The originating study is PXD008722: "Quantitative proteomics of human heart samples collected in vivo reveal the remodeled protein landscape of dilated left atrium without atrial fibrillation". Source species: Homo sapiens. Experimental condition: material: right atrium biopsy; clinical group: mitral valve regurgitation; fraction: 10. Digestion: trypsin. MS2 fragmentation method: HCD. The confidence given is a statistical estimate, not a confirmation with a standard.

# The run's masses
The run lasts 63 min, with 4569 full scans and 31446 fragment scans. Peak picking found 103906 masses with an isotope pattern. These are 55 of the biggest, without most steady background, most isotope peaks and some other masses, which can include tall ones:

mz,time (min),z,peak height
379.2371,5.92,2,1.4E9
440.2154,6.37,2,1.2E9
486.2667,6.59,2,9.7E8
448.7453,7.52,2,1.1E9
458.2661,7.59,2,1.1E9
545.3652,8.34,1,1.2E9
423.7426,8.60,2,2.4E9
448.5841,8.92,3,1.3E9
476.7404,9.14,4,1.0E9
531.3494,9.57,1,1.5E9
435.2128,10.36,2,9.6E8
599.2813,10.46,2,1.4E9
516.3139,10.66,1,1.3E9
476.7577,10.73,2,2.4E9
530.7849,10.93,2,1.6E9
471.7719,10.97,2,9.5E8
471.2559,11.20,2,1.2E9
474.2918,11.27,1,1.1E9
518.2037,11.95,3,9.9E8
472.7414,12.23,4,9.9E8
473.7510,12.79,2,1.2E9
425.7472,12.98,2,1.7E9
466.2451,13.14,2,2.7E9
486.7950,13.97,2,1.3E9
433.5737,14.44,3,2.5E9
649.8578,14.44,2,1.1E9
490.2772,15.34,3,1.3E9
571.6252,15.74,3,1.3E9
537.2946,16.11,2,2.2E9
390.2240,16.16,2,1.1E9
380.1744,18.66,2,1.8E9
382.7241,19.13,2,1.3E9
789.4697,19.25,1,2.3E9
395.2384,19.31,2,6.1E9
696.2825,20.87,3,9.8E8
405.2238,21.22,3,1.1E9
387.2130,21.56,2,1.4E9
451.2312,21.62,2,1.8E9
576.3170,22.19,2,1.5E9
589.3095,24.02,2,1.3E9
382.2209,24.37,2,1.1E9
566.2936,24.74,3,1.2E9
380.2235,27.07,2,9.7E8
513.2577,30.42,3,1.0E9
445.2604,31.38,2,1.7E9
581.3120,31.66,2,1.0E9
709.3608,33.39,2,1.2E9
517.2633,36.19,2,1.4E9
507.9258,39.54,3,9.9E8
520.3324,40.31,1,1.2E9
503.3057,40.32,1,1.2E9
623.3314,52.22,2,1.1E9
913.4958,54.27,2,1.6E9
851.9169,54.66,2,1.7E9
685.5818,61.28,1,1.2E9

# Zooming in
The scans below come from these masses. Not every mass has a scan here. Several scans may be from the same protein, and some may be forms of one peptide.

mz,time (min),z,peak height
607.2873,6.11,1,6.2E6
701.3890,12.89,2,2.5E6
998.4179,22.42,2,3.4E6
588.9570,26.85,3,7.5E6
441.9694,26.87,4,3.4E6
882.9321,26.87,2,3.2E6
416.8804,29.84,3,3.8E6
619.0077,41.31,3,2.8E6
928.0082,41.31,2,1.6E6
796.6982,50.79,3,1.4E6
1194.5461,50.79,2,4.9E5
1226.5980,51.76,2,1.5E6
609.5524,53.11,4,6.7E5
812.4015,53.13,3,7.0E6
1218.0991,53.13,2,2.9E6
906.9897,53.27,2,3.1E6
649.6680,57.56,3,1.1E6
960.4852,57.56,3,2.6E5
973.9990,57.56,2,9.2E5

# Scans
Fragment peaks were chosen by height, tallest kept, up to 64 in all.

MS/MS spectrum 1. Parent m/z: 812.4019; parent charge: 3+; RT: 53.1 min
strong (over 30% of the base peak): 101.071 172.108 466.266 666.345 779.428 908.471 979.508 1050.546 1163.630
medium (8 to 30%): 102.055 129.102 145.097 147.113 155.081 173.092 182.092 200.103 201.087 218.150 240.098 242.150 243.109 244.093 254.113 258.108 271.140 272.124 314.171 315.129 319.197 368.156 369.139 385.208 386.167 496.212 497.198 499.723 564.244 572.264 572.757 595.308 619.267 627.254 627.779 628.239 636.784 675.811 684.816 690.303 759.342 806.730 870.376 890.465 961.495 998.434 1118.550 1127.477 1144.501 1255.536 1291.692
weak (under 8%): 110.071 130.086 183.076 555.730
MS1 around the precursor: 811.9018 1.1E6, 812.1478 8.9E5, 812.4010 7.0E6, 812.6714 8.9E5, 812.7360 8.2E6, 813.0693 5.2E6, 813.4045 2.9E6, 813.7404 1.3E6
Rank 1: QAADQMKNQEQLAAELAEFTAK
Estimated probability: 99%
From: Radixin (RDX, P35241)
Identified fragments:
- y1, 147.113
- y2, 218.150
- y3, 319.197
- y4, 466.266
- y5, 595.308
- y6, 666.345
- y7, 779.428
- y8, 908.471
- y9, 979.508
- y10, 1050.546
- y11, 1163.630
- y12, 1291.692
- y17²⁺, 961.495
- y20²⁺, 1118.550
- b2, 200.103
- b3, 271.140
- b4, 386.167
- b10, 1144.501
- b10²⁺, 572.757
- b11²⁺, 636.784
- y1-H2O, 129.102
- y1-NH3, 130.086
- y8-H2O, 890.465
- b2-H2O, 182.092
- b2-NH3, 183.076
- b3-NH3, 254.113
- b4-H2O, 368.156
- b4-NH3, 369.139
- b5-H2O, 496.212
- b5-NH3, 497.198
- b6-H2O, 627.254
- b6-NH3, 628.239
- b8-NH3, 870.376
- b9-NH3, 998.434
- b9-NH3²⁺, 499.723
- b10-NH3, 1127.477
- b10-NH3²⁺, 564.244
- b11-NH3, 1255.536
- b11-H2O²⁺, 627.779
- b12-NH3²⁺, 684.816
- a1, 101.071
- a2, 172.108
- prec-NH3³⁺, 806.730
- internal-TA-CO, 145.097
- internal-TA-H2O, 155.081
- internal-TA, 173.092
- internal-AE, 201.087
- internal-QE-H2O, 240.098
- internal-QL, 242.150
- internal-NQ, 243.109
- internal-DQ, 244.093
- internal-QE, 258.108
- internal-AAE, 272.124
- internal-AEL, 314.171
- internal-ADQ, 315.129
- internal-LAAE, 385.208
- imm(E), 102.055

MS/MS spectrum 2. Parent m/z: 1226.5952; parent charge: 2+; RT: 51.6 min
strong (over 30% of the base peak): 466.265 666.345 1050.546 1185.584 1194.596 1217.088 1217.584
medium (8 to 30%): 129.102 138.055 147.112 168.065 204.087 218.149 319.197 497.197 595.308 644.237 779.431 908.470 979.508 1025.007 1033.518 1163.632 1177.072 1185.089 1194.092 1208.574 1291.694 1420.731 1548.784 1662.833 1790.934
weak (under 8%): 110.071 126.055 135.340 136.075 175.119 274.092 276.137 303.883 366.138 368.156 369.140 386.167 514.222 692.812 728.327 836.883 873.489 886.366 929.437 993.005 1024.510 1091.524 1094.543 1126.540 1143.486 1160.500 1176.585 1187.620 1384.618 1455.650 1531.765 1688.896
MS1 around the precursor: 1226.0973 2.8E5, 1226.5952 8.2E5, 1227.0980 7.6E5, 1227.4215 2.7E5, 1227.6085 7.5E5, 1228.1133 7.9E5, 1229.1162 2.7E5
Rank 1: QAADQM(+15.99)KNQEQLAAELAEFTAK picked at isotope +1
Estimated probability: 99%
From: Radixin (RDX, P35241)
Identified fragments:
- y1, 147.112
- y2, 218.149
- y3, 319.197
- y4, 466.265
- y5, 595.308
- y6, 666.345
- y7, 779.431
- y8, 908.470
- y9, 979.508
- y10, 1050.546
- y11, 1163.632
- y12, 1291.694
- y13, 1420.731
- y14, 1548.784
- y15, 1662.833
- y16, 1790.934
- y18²⁺, 1033.518
- y20²⁺, 1126.540
- b4, 386.167
- b5, 514.222
- b10, 1160.500
- b15²⁺, 836.883
- y1-H2O, 129.102
- y14-NH3, 1531.765
- y18-H2O²⁺, 1024.510
- y18-NH3²⁺, 1025.007
- y20-CH4SO²⁺, 1094.543
- b4-H2O, 368.156
- b4-NH3, 369.140
- b5-NH3, 497.197
- b6-NH3, 644.237
- b8-NH3, 886.366
- b12-NH3, 1384.618
- b12-NH3²⁺, 692.812
- b13-NH3, 1455.650
- b13-NH3²⁺, 728.327
- prec-CH4SO²⁺, 1194.092
- prec-H2O²⁺, 1217.088
- prec-NH3²⁺, 1217.584
- internal-M(+15.99)K, 276.137
- prec-CH4SO²⁺ M+1, 1194.596

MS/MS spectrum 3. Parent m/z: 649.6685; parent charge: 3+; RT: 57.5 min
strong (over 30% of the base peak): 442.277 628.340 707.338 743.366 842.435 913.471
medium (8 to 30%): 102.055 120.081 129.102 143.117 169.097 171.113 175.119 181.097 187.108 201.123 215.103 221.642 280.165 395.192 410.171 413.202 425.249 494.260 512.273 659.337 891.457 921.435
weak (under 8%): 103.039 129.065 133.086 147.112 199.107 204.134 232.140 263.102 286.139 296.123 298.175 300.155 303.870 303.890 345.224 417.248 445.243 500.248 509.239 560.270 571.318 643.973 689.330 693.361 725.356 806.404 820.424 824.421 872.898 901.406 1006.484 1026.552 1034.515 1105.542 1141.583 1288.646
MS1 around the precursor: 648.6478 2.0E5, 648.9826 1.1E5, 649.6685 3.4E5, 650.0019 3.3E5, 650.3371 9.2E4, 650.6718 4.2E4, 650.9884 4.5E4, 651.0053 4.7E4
Rank 1: VN(+0.98)PTVFFDIAVDGEPLGR
Estimated probability: 98%
From: Peptidyl-prolyl cis-trans isomerase A (PPIA, P62937)
Identified fragments:
- y1, 175.119
- y2, 232.140
- y3, 345.224
- y4, 442.277
- y4²⁺, 221.642
- y5, 571.318
- y6, 628.340
- y7, 743.366
- y8, 842.435
- y9, 913.471
- y10, 1026.552
- y11, 1141.583
- y12, 1288.646
- b2, 215.103
- b4, 413.202
- b5, 512.273
- b6, 659.337
- b7, 806.404
- b8, 921.435
- b9, 1034.515
- b10, 1105.542
- y4-NH3, 425.249
- y7-H2O, 725.356
- y8-H2O, 824.421
- b4-H2O, 395.192
- b5-H2O, 494.260
- a2, 187.108
- internal-AV-CO, 143.117
- internal-AV, 171.113
- internal-PT-H2O, 181.097
- internal-PT, 199.107
- internal-TV, 201.123
- internal-FD, 263.102
- internal-PTV-H2O, 280.165
- internal-AVD, 286.139
- internal-PTV, 298.175
- internal-DIA, 300.155
- internal-FFD, 410.171
- internal-PTVF, 445.243
- internal-VFFD, 509.239
- internal-PTVFFD, 707.338
- imm(E), 102.055
- imm(F), 120.081

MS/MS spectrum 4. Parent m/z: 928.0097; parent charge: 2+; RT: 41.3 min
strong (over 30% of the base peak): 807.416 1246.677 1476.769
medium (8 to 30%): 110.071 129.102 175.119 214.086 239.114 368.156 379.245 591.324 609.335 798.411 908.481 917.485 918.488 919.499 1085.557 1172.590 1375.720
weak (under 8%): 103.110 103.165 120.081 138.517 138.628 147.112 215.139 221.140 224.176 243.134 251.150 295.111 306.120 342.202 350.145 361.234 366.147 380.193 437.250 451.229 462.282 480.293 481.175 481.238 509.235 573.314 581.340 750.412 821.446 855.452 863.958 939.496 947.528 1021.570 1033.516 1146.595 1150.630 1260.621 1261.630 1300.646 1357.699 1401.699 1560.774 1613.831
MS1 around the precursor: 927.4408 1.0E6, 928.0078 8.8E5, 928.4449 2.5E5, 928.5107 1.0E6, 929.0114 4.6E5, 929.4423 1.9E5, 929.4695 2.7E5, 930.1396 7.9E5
Rank 1: KIHTEPQLSAALEYVR
Estimated probability: 99%
From: Glutamine--tRNA ligase (QARS1, P47897)
Identified fragments:
- y1, 175.119
- y3, 437.250
- y6, 750.412
- y7, 821.446
- y8, 908.481
- y9, 1021.570
- y11, 1246.677
- y12, 1375.720
- y13, 1476.769
- y14, 1613.831
- y14²⁺, 807.416
- y15²⁺, 863.958
- b3, 379.245
- b4, 480.293
- b5, 609.335
- b8, 947.528
- y12-H2O, 1357.699
- y14-H2O²⁺, 798.411
- y15-NH3²⁺, 855.452
- b2-H2O, 224.176
- b3-H2O, 361.234
- b4-H2O, 462.282
- b5-H2O, 591.324
- a5, 581.340
- prec-NH3²⁺, 919.499
- internal-LE-CO, 215.139
- internal-HT, 239.114
- internal-LE, 243.134
- internal-IH, 251.150
- internal-HTE-H2O, 350.145
- internal-HTE, 368.156
- internal-IHTE, 481.238
- imm(H), 110.071

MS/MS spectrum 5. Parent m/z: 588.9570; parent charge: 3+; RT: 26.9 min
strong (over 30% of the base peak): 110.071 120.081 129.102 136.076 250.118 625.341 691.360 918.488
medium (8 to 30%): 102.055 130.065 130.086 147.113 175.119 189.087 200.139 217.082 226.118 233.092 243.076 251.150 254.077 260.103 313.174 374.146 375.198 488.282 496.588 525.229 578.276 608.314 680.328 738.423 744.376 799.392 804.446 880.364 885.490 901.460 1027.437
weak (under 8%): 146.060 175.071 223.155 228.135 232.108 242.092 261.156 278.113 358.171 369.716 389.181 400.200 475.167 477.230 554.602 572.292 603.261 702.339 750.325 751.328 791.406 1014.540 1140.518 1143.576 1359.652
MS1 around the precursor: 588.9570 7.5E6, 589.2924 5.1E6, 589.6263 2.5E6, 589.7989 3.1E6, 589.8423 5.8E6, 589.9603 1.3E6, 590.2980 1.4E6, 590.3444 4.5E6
Rank 1: NYKSEEEFIHINNK
Estimated probability: 99%
From: Lysine--tRNA ligase (KARS1, Q15046)
Identified fragments:
- y1, 147.113
- y2, 261.156
- y3, 375.198
- y4, 488.282
- y5, 625.341
- y5²⁺, 313.174
- y6, 738.423
- y6²⁺, 369.716
- y7, 885.490
- y8, 1014.540
- y9, 1143.576
- y9²⁺, 572.292
- y11, 1359.652
- y11²⁺, 680.328
- y12²⁺, 744.376
- y12³⁺, 496.588
- b2, 278.113
- b6, 751.328
- b7, 880.364
- b8, 1027.437
- b9, 1140.518
- y1-H2O, 129.102
- y1-NH3, 130.086
- y3-NH3, 358.171
- y5-NH3, 608.314
- b2-H2O, 260.103
- b3-NH3, 389.181
- a2, 250.118
- internal-SE-CO, 189.087
- internal-IN-CO, 200.139
- internal-SE, 217.082
- internal-IH-CO, 223.155
- internal-IN, 228.135
- internal-IH, 251.150
- internal-SEEE, 475.167
- imm(E), 102.055
- imm(H), 110.071
- imm(F), 120.081
- imm(Y), 136.076

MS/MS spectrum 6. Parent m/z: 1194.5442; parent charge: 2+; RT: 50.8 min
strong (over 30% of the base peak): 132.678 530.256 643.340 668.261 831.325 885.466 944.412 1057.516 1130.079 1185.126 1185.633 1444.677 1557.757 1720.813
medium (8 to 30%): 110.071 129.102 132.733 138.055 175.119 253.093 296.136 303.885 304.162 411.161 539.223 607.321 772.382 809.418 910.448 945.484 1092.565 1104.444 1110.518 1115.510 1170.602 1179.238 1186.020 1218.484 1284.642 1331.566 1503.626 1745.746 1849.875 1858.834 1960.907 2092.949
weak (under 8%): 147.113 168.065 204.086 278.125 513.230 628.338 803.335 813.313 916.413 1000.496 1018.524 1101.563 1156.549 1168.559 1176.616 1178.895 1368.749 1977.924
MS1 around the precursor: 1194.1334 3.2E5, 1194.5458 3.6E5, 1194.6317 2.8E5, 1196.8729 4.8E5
Rank 1: ASHDQEYLC(+57.02)NIGDLELPEER
Estimated probability: 99%
From: Regulatory solute carrier protein family 1 member 1 (RSC1A1, Q92681)
Identified fragments:
- y1, 175.119
- y2, 304.162
- y4, 530.256
- y5, 643.340
- y6, 772.382
- y7, 885.466
- y8, 1000.496
- y9, 1057.516
- y10, 1170.602
- y11, 1284.642
- y12, 1444.677
- y13, 1557.757
- y14, 1720.813
- y15, 1849.875
- y16, 1977.924
- y17, 2092.949
- y18²⁺, 1115.510
- b3, 296.136
- b4, 411.161
- b5, 539.223
- b6, 668.261
- b7, 831.325
- b8, 944.412
- b9, 1104.444
- b10, 1218.484
- b11, 1331.566
- b13, 1503.626
- b15, 1745.746
- b16, 1858.834
- y4-NH3, 513.230
- y16-NH3, 1960.907
- b3-H2O, 278.125
- b7-H2O, 813.313
- a7, 803.335
- a8, 916.413
- prec-NH3²⁺, 1186.020
- internal-HD, 253.093
- imm(H), 110.071

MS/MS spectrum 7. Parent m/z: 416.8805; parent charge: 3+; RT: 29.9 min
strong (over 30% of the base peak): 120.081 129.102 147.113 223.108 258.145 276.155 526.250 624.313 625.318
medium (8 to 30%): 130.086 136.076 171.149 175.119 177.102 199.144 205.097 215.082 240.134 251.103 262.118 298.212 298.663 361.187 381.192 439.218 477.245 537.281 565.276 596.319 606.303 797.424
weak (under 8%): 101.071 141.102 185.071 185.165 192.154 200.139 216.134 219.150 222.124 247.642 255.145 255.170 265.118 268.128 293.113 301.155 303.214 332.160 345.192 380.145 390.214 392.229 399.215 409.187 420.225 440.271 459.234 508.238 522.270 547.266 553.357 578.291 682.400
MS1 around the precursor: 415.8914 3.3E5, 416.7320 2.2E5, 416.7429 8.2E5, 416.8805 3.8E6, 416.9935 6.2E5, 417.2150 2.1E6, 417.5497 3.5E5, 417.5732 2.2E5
Rank 1: SKGFGFVSYEK
Estimated probability: 99%
From: Polyadenylate-binding protein 4 (PABPC4, Q13310)
Identified fragments:
- y1, 147.113
- y2, 276.155
- y3, 439.218
- y4, 526.250
- y5, 625.318
- b2, 216.134
- b4, 420.225
- b5, 477.245
- b6, 624.313
- y1-H2O, 129.102
- y1-NH3, 130.086
- y2-H2O, 258.145
- y4-H2O, 508.238
- b3-H2O, 255.145
- b5-H2O, 459.234
- b6-H2O, 606.303
- a4, 392.229
- a6, 596.319
- internal-GF-CO, 177.102
- internal-GF, 205.097
- internal-SY-CO, 223.108
- internal-SY, 251.103
- internal-GFG, 262.118
- internal-YE-CO, 265.118
- internal-YE, 293.113
- internal-SYE, 380.145
- internal-KGFG, 390.214
- internal-GFGF, 409.187
- imm(F), 120.081
- imm(Y), 136.076

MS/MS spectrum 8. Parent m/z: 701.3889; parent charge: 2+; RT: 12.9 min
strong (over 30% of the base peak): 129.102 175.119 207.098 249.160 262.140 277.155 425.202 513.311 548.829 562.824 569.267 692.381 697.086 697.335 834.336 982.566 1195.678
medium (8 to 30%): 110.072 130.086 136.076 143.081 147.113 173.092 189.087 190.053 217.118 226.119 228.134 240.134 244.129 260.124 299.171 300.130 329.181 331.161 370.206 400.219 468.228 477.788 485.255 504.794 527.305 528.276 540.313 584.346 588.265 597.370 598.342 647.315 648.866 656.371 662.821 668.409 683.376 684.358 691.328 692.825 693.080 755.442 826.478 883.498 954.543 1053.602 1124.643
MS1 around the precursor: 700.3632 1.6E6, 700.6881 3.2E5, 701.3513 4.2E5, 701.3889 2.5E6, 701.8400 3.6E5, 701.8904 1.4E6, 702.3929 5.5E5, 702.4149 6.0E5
Rank 1: KEAAQKVGAVAAATS
Estimated probability: 99%
From: Polyadenylate-binding protein 4 (PABPC4, Q13310)
Identified fragments:
- y2, 207.098
- b3, 329.181
- b4, 400.219
- b5, 528.276
- b6, 656.371
- b7, 755.442
- b9, 883.498
- b10, 982.566
- b11, 1053.602
- b11²⁺, 527.305
- b12, 1124.643
- b12²⁺, 562.824
- b13, 1195.678
- b13²⁺, 598.342
- b14²⁺, 648.866
- y2-H2O, 189.087
- y3-H2O, 260.124
- y4-H2O, 331.161
- b2-H2O, 240.134
- prec-H2O²⁺, 692.381
- internal-AAT-H2O, 226.119
- internal-VGA, 228.134
- internal-AAT, 244.129
- internal-GAVA, 299.171

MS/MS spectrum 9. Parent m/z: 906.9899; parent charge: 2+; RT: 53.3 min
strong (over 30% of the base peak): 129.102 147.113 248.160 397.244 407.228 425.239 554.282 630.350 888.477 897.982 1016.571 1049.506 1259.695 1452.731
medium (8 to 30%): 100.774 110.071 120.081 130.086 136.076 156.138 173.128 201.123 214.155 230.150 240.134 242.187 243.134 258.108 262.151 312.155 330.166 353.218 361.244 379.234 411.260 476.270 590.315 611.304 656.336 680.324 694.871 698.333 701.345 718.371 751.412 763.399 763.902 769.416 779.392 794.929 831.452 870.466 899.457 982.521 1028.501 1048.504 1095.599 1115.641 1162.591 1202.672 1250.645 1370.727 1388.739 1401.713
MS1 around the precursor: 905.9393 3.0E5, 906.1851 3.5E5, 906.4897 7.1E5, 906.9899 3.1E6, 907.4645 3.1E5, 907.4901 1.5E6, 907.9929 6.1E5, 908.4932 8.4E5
Rank 1: (-17.03)-QISLEGSVKGIQNDLTK
Estimated probability: 99%
From: Caveolae-associated protein 2 (CAVIN2, O95810)
Identified fragments:
- y1, 147.113
- y2, 248.160
- y3, 361.244
- y4, 476.270
- y5, 590.315
- y6, 718.371
- y7, 831.452
- y8, 888.477
- y9, 1016.571
- y10, 1115.641
- y11, 1202.672
- y12, 1259.695
- y12²⁺, 630.350
- y13, 1388.739
- y13²⁺, 694.871
- y14²⁺, 751.412
- y15²⁺, 794.929
- b3, 312.155
- b4, 425.239
- b5, 554.282
- b6, 611.304
- b7, 698.333
- b10, 982.521
- b11, 1095.599
- b14, 1452.731
- y1-H2O, 129.102
- y1-NH3, 130.086
- y2-H2O, 230.150
- y6-NH3, 701.345
- y8-H2O, 870.466
- y13-H2O, 1370.727
- b4-H2O, 407.228
- b7-H2O, 680.324
- b8-H2O, 779.392
- a4, 397.244
- prec-H2O²⁺, 897.982
- internal-IS-CO, 173.128
- internal-IS, 201.123
- internal-LE, 243.134
- internal-SLE, 330.166

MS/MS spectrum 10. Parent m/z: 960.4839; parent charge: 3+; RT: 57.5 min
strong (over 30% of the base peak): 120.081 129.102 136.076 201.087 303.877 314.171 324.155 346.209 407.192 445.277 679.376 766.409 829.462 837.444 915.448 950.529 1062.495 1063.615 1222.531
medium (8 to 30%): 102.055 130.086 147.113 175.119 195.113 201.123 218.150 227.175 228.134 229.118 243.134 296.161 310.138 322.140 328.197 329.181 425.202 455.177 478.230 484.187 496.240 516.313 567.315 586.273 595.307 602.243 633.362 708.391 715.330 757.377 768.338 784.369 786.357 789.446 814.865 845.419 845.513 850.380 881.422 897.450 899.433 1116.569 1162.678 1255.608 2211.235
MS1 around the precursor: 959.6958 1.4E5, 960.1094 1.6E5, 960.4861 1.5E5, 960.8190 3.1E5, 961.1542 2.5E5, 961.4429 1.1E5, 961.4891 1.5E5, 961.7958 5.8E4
Rank 1: EAILN(+0.98)DEIYC(+57.02)PPETAVLLASYAVQAK
Estimated probability: 95%
From: Radixin (RDX, P35241)
Identified fragments:
- y1, 147.113
- y2, 218.150
- y3, 346.209
- y4, 445.277
- y5, 516.313
- y6, 679.376
- y7, 766.409
- y8, 837.444
- y9, 950.529
- y10, 1063.615
- y11, 1162.678
- y16²⁺, 829.462
- b2, 201.087
- b3, 314.171
- b7, 786.357
- b8, 899.433
- b9, 1062.495
- b10, 1222.531
- y1-H2O, 129.102
- y1-NH3, 130.086
- y2-NH3, 201.123
- y3-H2O, 328.197
- y3-NH3, 329.181
- b3-H2O, 296.161
- b7-H2O, 768.338
- b8-H2O, 881.422
- a1, 102.055
- internal-PP, 195.113
- internal-IL, 227.175
- internal-VQ, 228.134
- internal-LN(+0.98), 229.118
- internal-EI, 243.134
- internal-ASY, 322.140
- internal-PPE, 324.155
- internal-PPET, 425.202
- internal-C(+57.02)PPE, 484.187
- internal-PPETA, 496.240
- internal-PPETAV, 595.307
- imm(Y), 136.076

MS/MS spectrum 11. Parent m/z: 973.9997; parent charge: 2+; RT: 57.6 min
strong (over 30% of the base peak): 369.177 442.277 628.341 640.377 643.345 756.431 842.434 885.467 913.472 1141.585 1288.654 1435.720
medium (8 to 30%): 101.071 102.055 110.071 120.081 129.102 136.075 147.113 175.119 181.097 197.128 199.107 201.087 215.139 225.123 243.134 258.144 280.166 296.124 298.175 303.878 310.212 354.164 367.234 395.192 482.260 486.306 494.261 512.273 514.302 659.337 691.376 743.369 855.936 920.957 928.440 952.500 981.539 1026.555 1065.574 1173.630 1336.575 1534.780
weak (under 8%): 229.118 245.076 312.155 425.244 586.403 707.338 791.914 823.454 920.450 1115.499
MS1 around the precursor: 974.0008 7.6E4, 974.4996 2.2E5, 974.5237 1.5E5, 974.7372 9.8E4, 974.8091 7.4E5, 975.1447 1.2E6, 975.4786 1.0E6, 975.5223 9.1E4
Same neutral mass as scan 3, at another charge and at about the same time. The peaks in common include scan 3's y4, y6, y7, y8, y9, y10, y11 and y12.
Rank 1: VN(+0.98)PTVFFDIAVDGEPLGR
Estimated probability: 98%
From: Peptidyl-prolyl cis-trans isomerase A (PPIA, P62937)
Identified fragments:
- y1, 175.119
- y4, 442.277
- y6, 628.341
- y7, 743.369
- y8, 842.434
- y9, 913.472
- y10, 1026.555
- y11, 1141.585
- y12, 1288.654
- y13, 1435.720
- y14, 1534.780
- b3, 312.155
- b5, 512.273
- b6, 659.337
- b4-H2O, 395.192
- b5-H2O, 494.261
- internal-PT-H2O, 181.097
- internal-PT, 199.107
- internal-DI, 229.118
- internal-PTV-H2O, 280.166
- internal-PTV, 298.175
- internal-PTVFFD, 707.338
- imm(E), 102.055
- imm(F), 120.081

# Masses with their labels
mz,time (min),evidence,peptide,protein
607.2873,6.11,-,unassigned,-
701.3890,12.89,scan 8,KEAAQKVGAVAAATS,PABPC4
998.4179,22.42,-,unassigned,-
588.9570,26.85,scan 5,NYKSEEEFIHINNK,KARS1
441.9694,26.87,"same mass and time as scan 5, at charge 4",NYKSEEEFIHINNK,KARS1
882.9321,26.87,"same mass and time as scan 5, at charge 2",NYKSEEEFIHINNK,KARS1
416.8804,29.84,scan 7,SKGFGFVSYEK,PABPC4
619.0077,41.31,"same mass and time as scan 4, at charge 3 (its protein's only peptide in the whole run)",KIHTEPQLSAALEYVR,QARS1 (rests on one peptide)
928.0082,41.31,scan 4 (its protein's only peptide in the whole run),KIHTEPQLSAALEYVR,QARS1 (rests on one peptide)
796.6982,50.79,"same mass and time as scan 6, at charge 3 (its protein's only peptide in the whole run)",ASHDQEYLC(+57.02)NIGDLELPEER,RSC1A1 (rests on one peptide)
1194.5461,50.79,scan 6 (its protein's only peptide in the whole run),ASHDQEYLC(+57.02)NIGDLELPEER,RSC1A1 (rests on one peptide)
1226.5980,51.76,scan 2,QAADQM(+15.99)KNQEQLAAELAEFTAK picked at isotope +1,RDX
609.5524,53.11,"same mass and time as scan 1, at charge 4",QAADQMKNQEQLAAELAEFTAK,RDX
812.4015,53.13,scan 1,QAADQMKNQEQLAAELAEFTAK,RDX
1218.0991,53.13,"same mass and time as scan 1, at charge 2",QAADQMKNQEQLAAELAEFTAK,RDX
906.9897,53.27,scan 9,(-17.03)-QISLEGSVKGIQNDLTK,CAVIN2
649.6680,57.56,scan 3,VN(+0.98)PTVFFDIAVDGEPLGR,PPIA
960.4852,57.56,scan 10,EAILN(+0.98)DEIYC(+57.02)PPETAVLLASYAVQAK,RDX
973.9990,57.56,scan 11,VN(+0.98)PTVFFDIAVDGEPLGR,PPIA

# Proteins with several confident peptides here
- Scans 1, 2 and 10: 2 peptides of Radixin (RDX, P35241). These scans cover residues 108-133 and 406-427 of its 583 residues.
- Scans 7 and 8: 2 peptides of Polyadenylate-binding protein 4 (PABPC4, Q13310). These scans cover residues 230-240 and 630-644 of its 644 residues.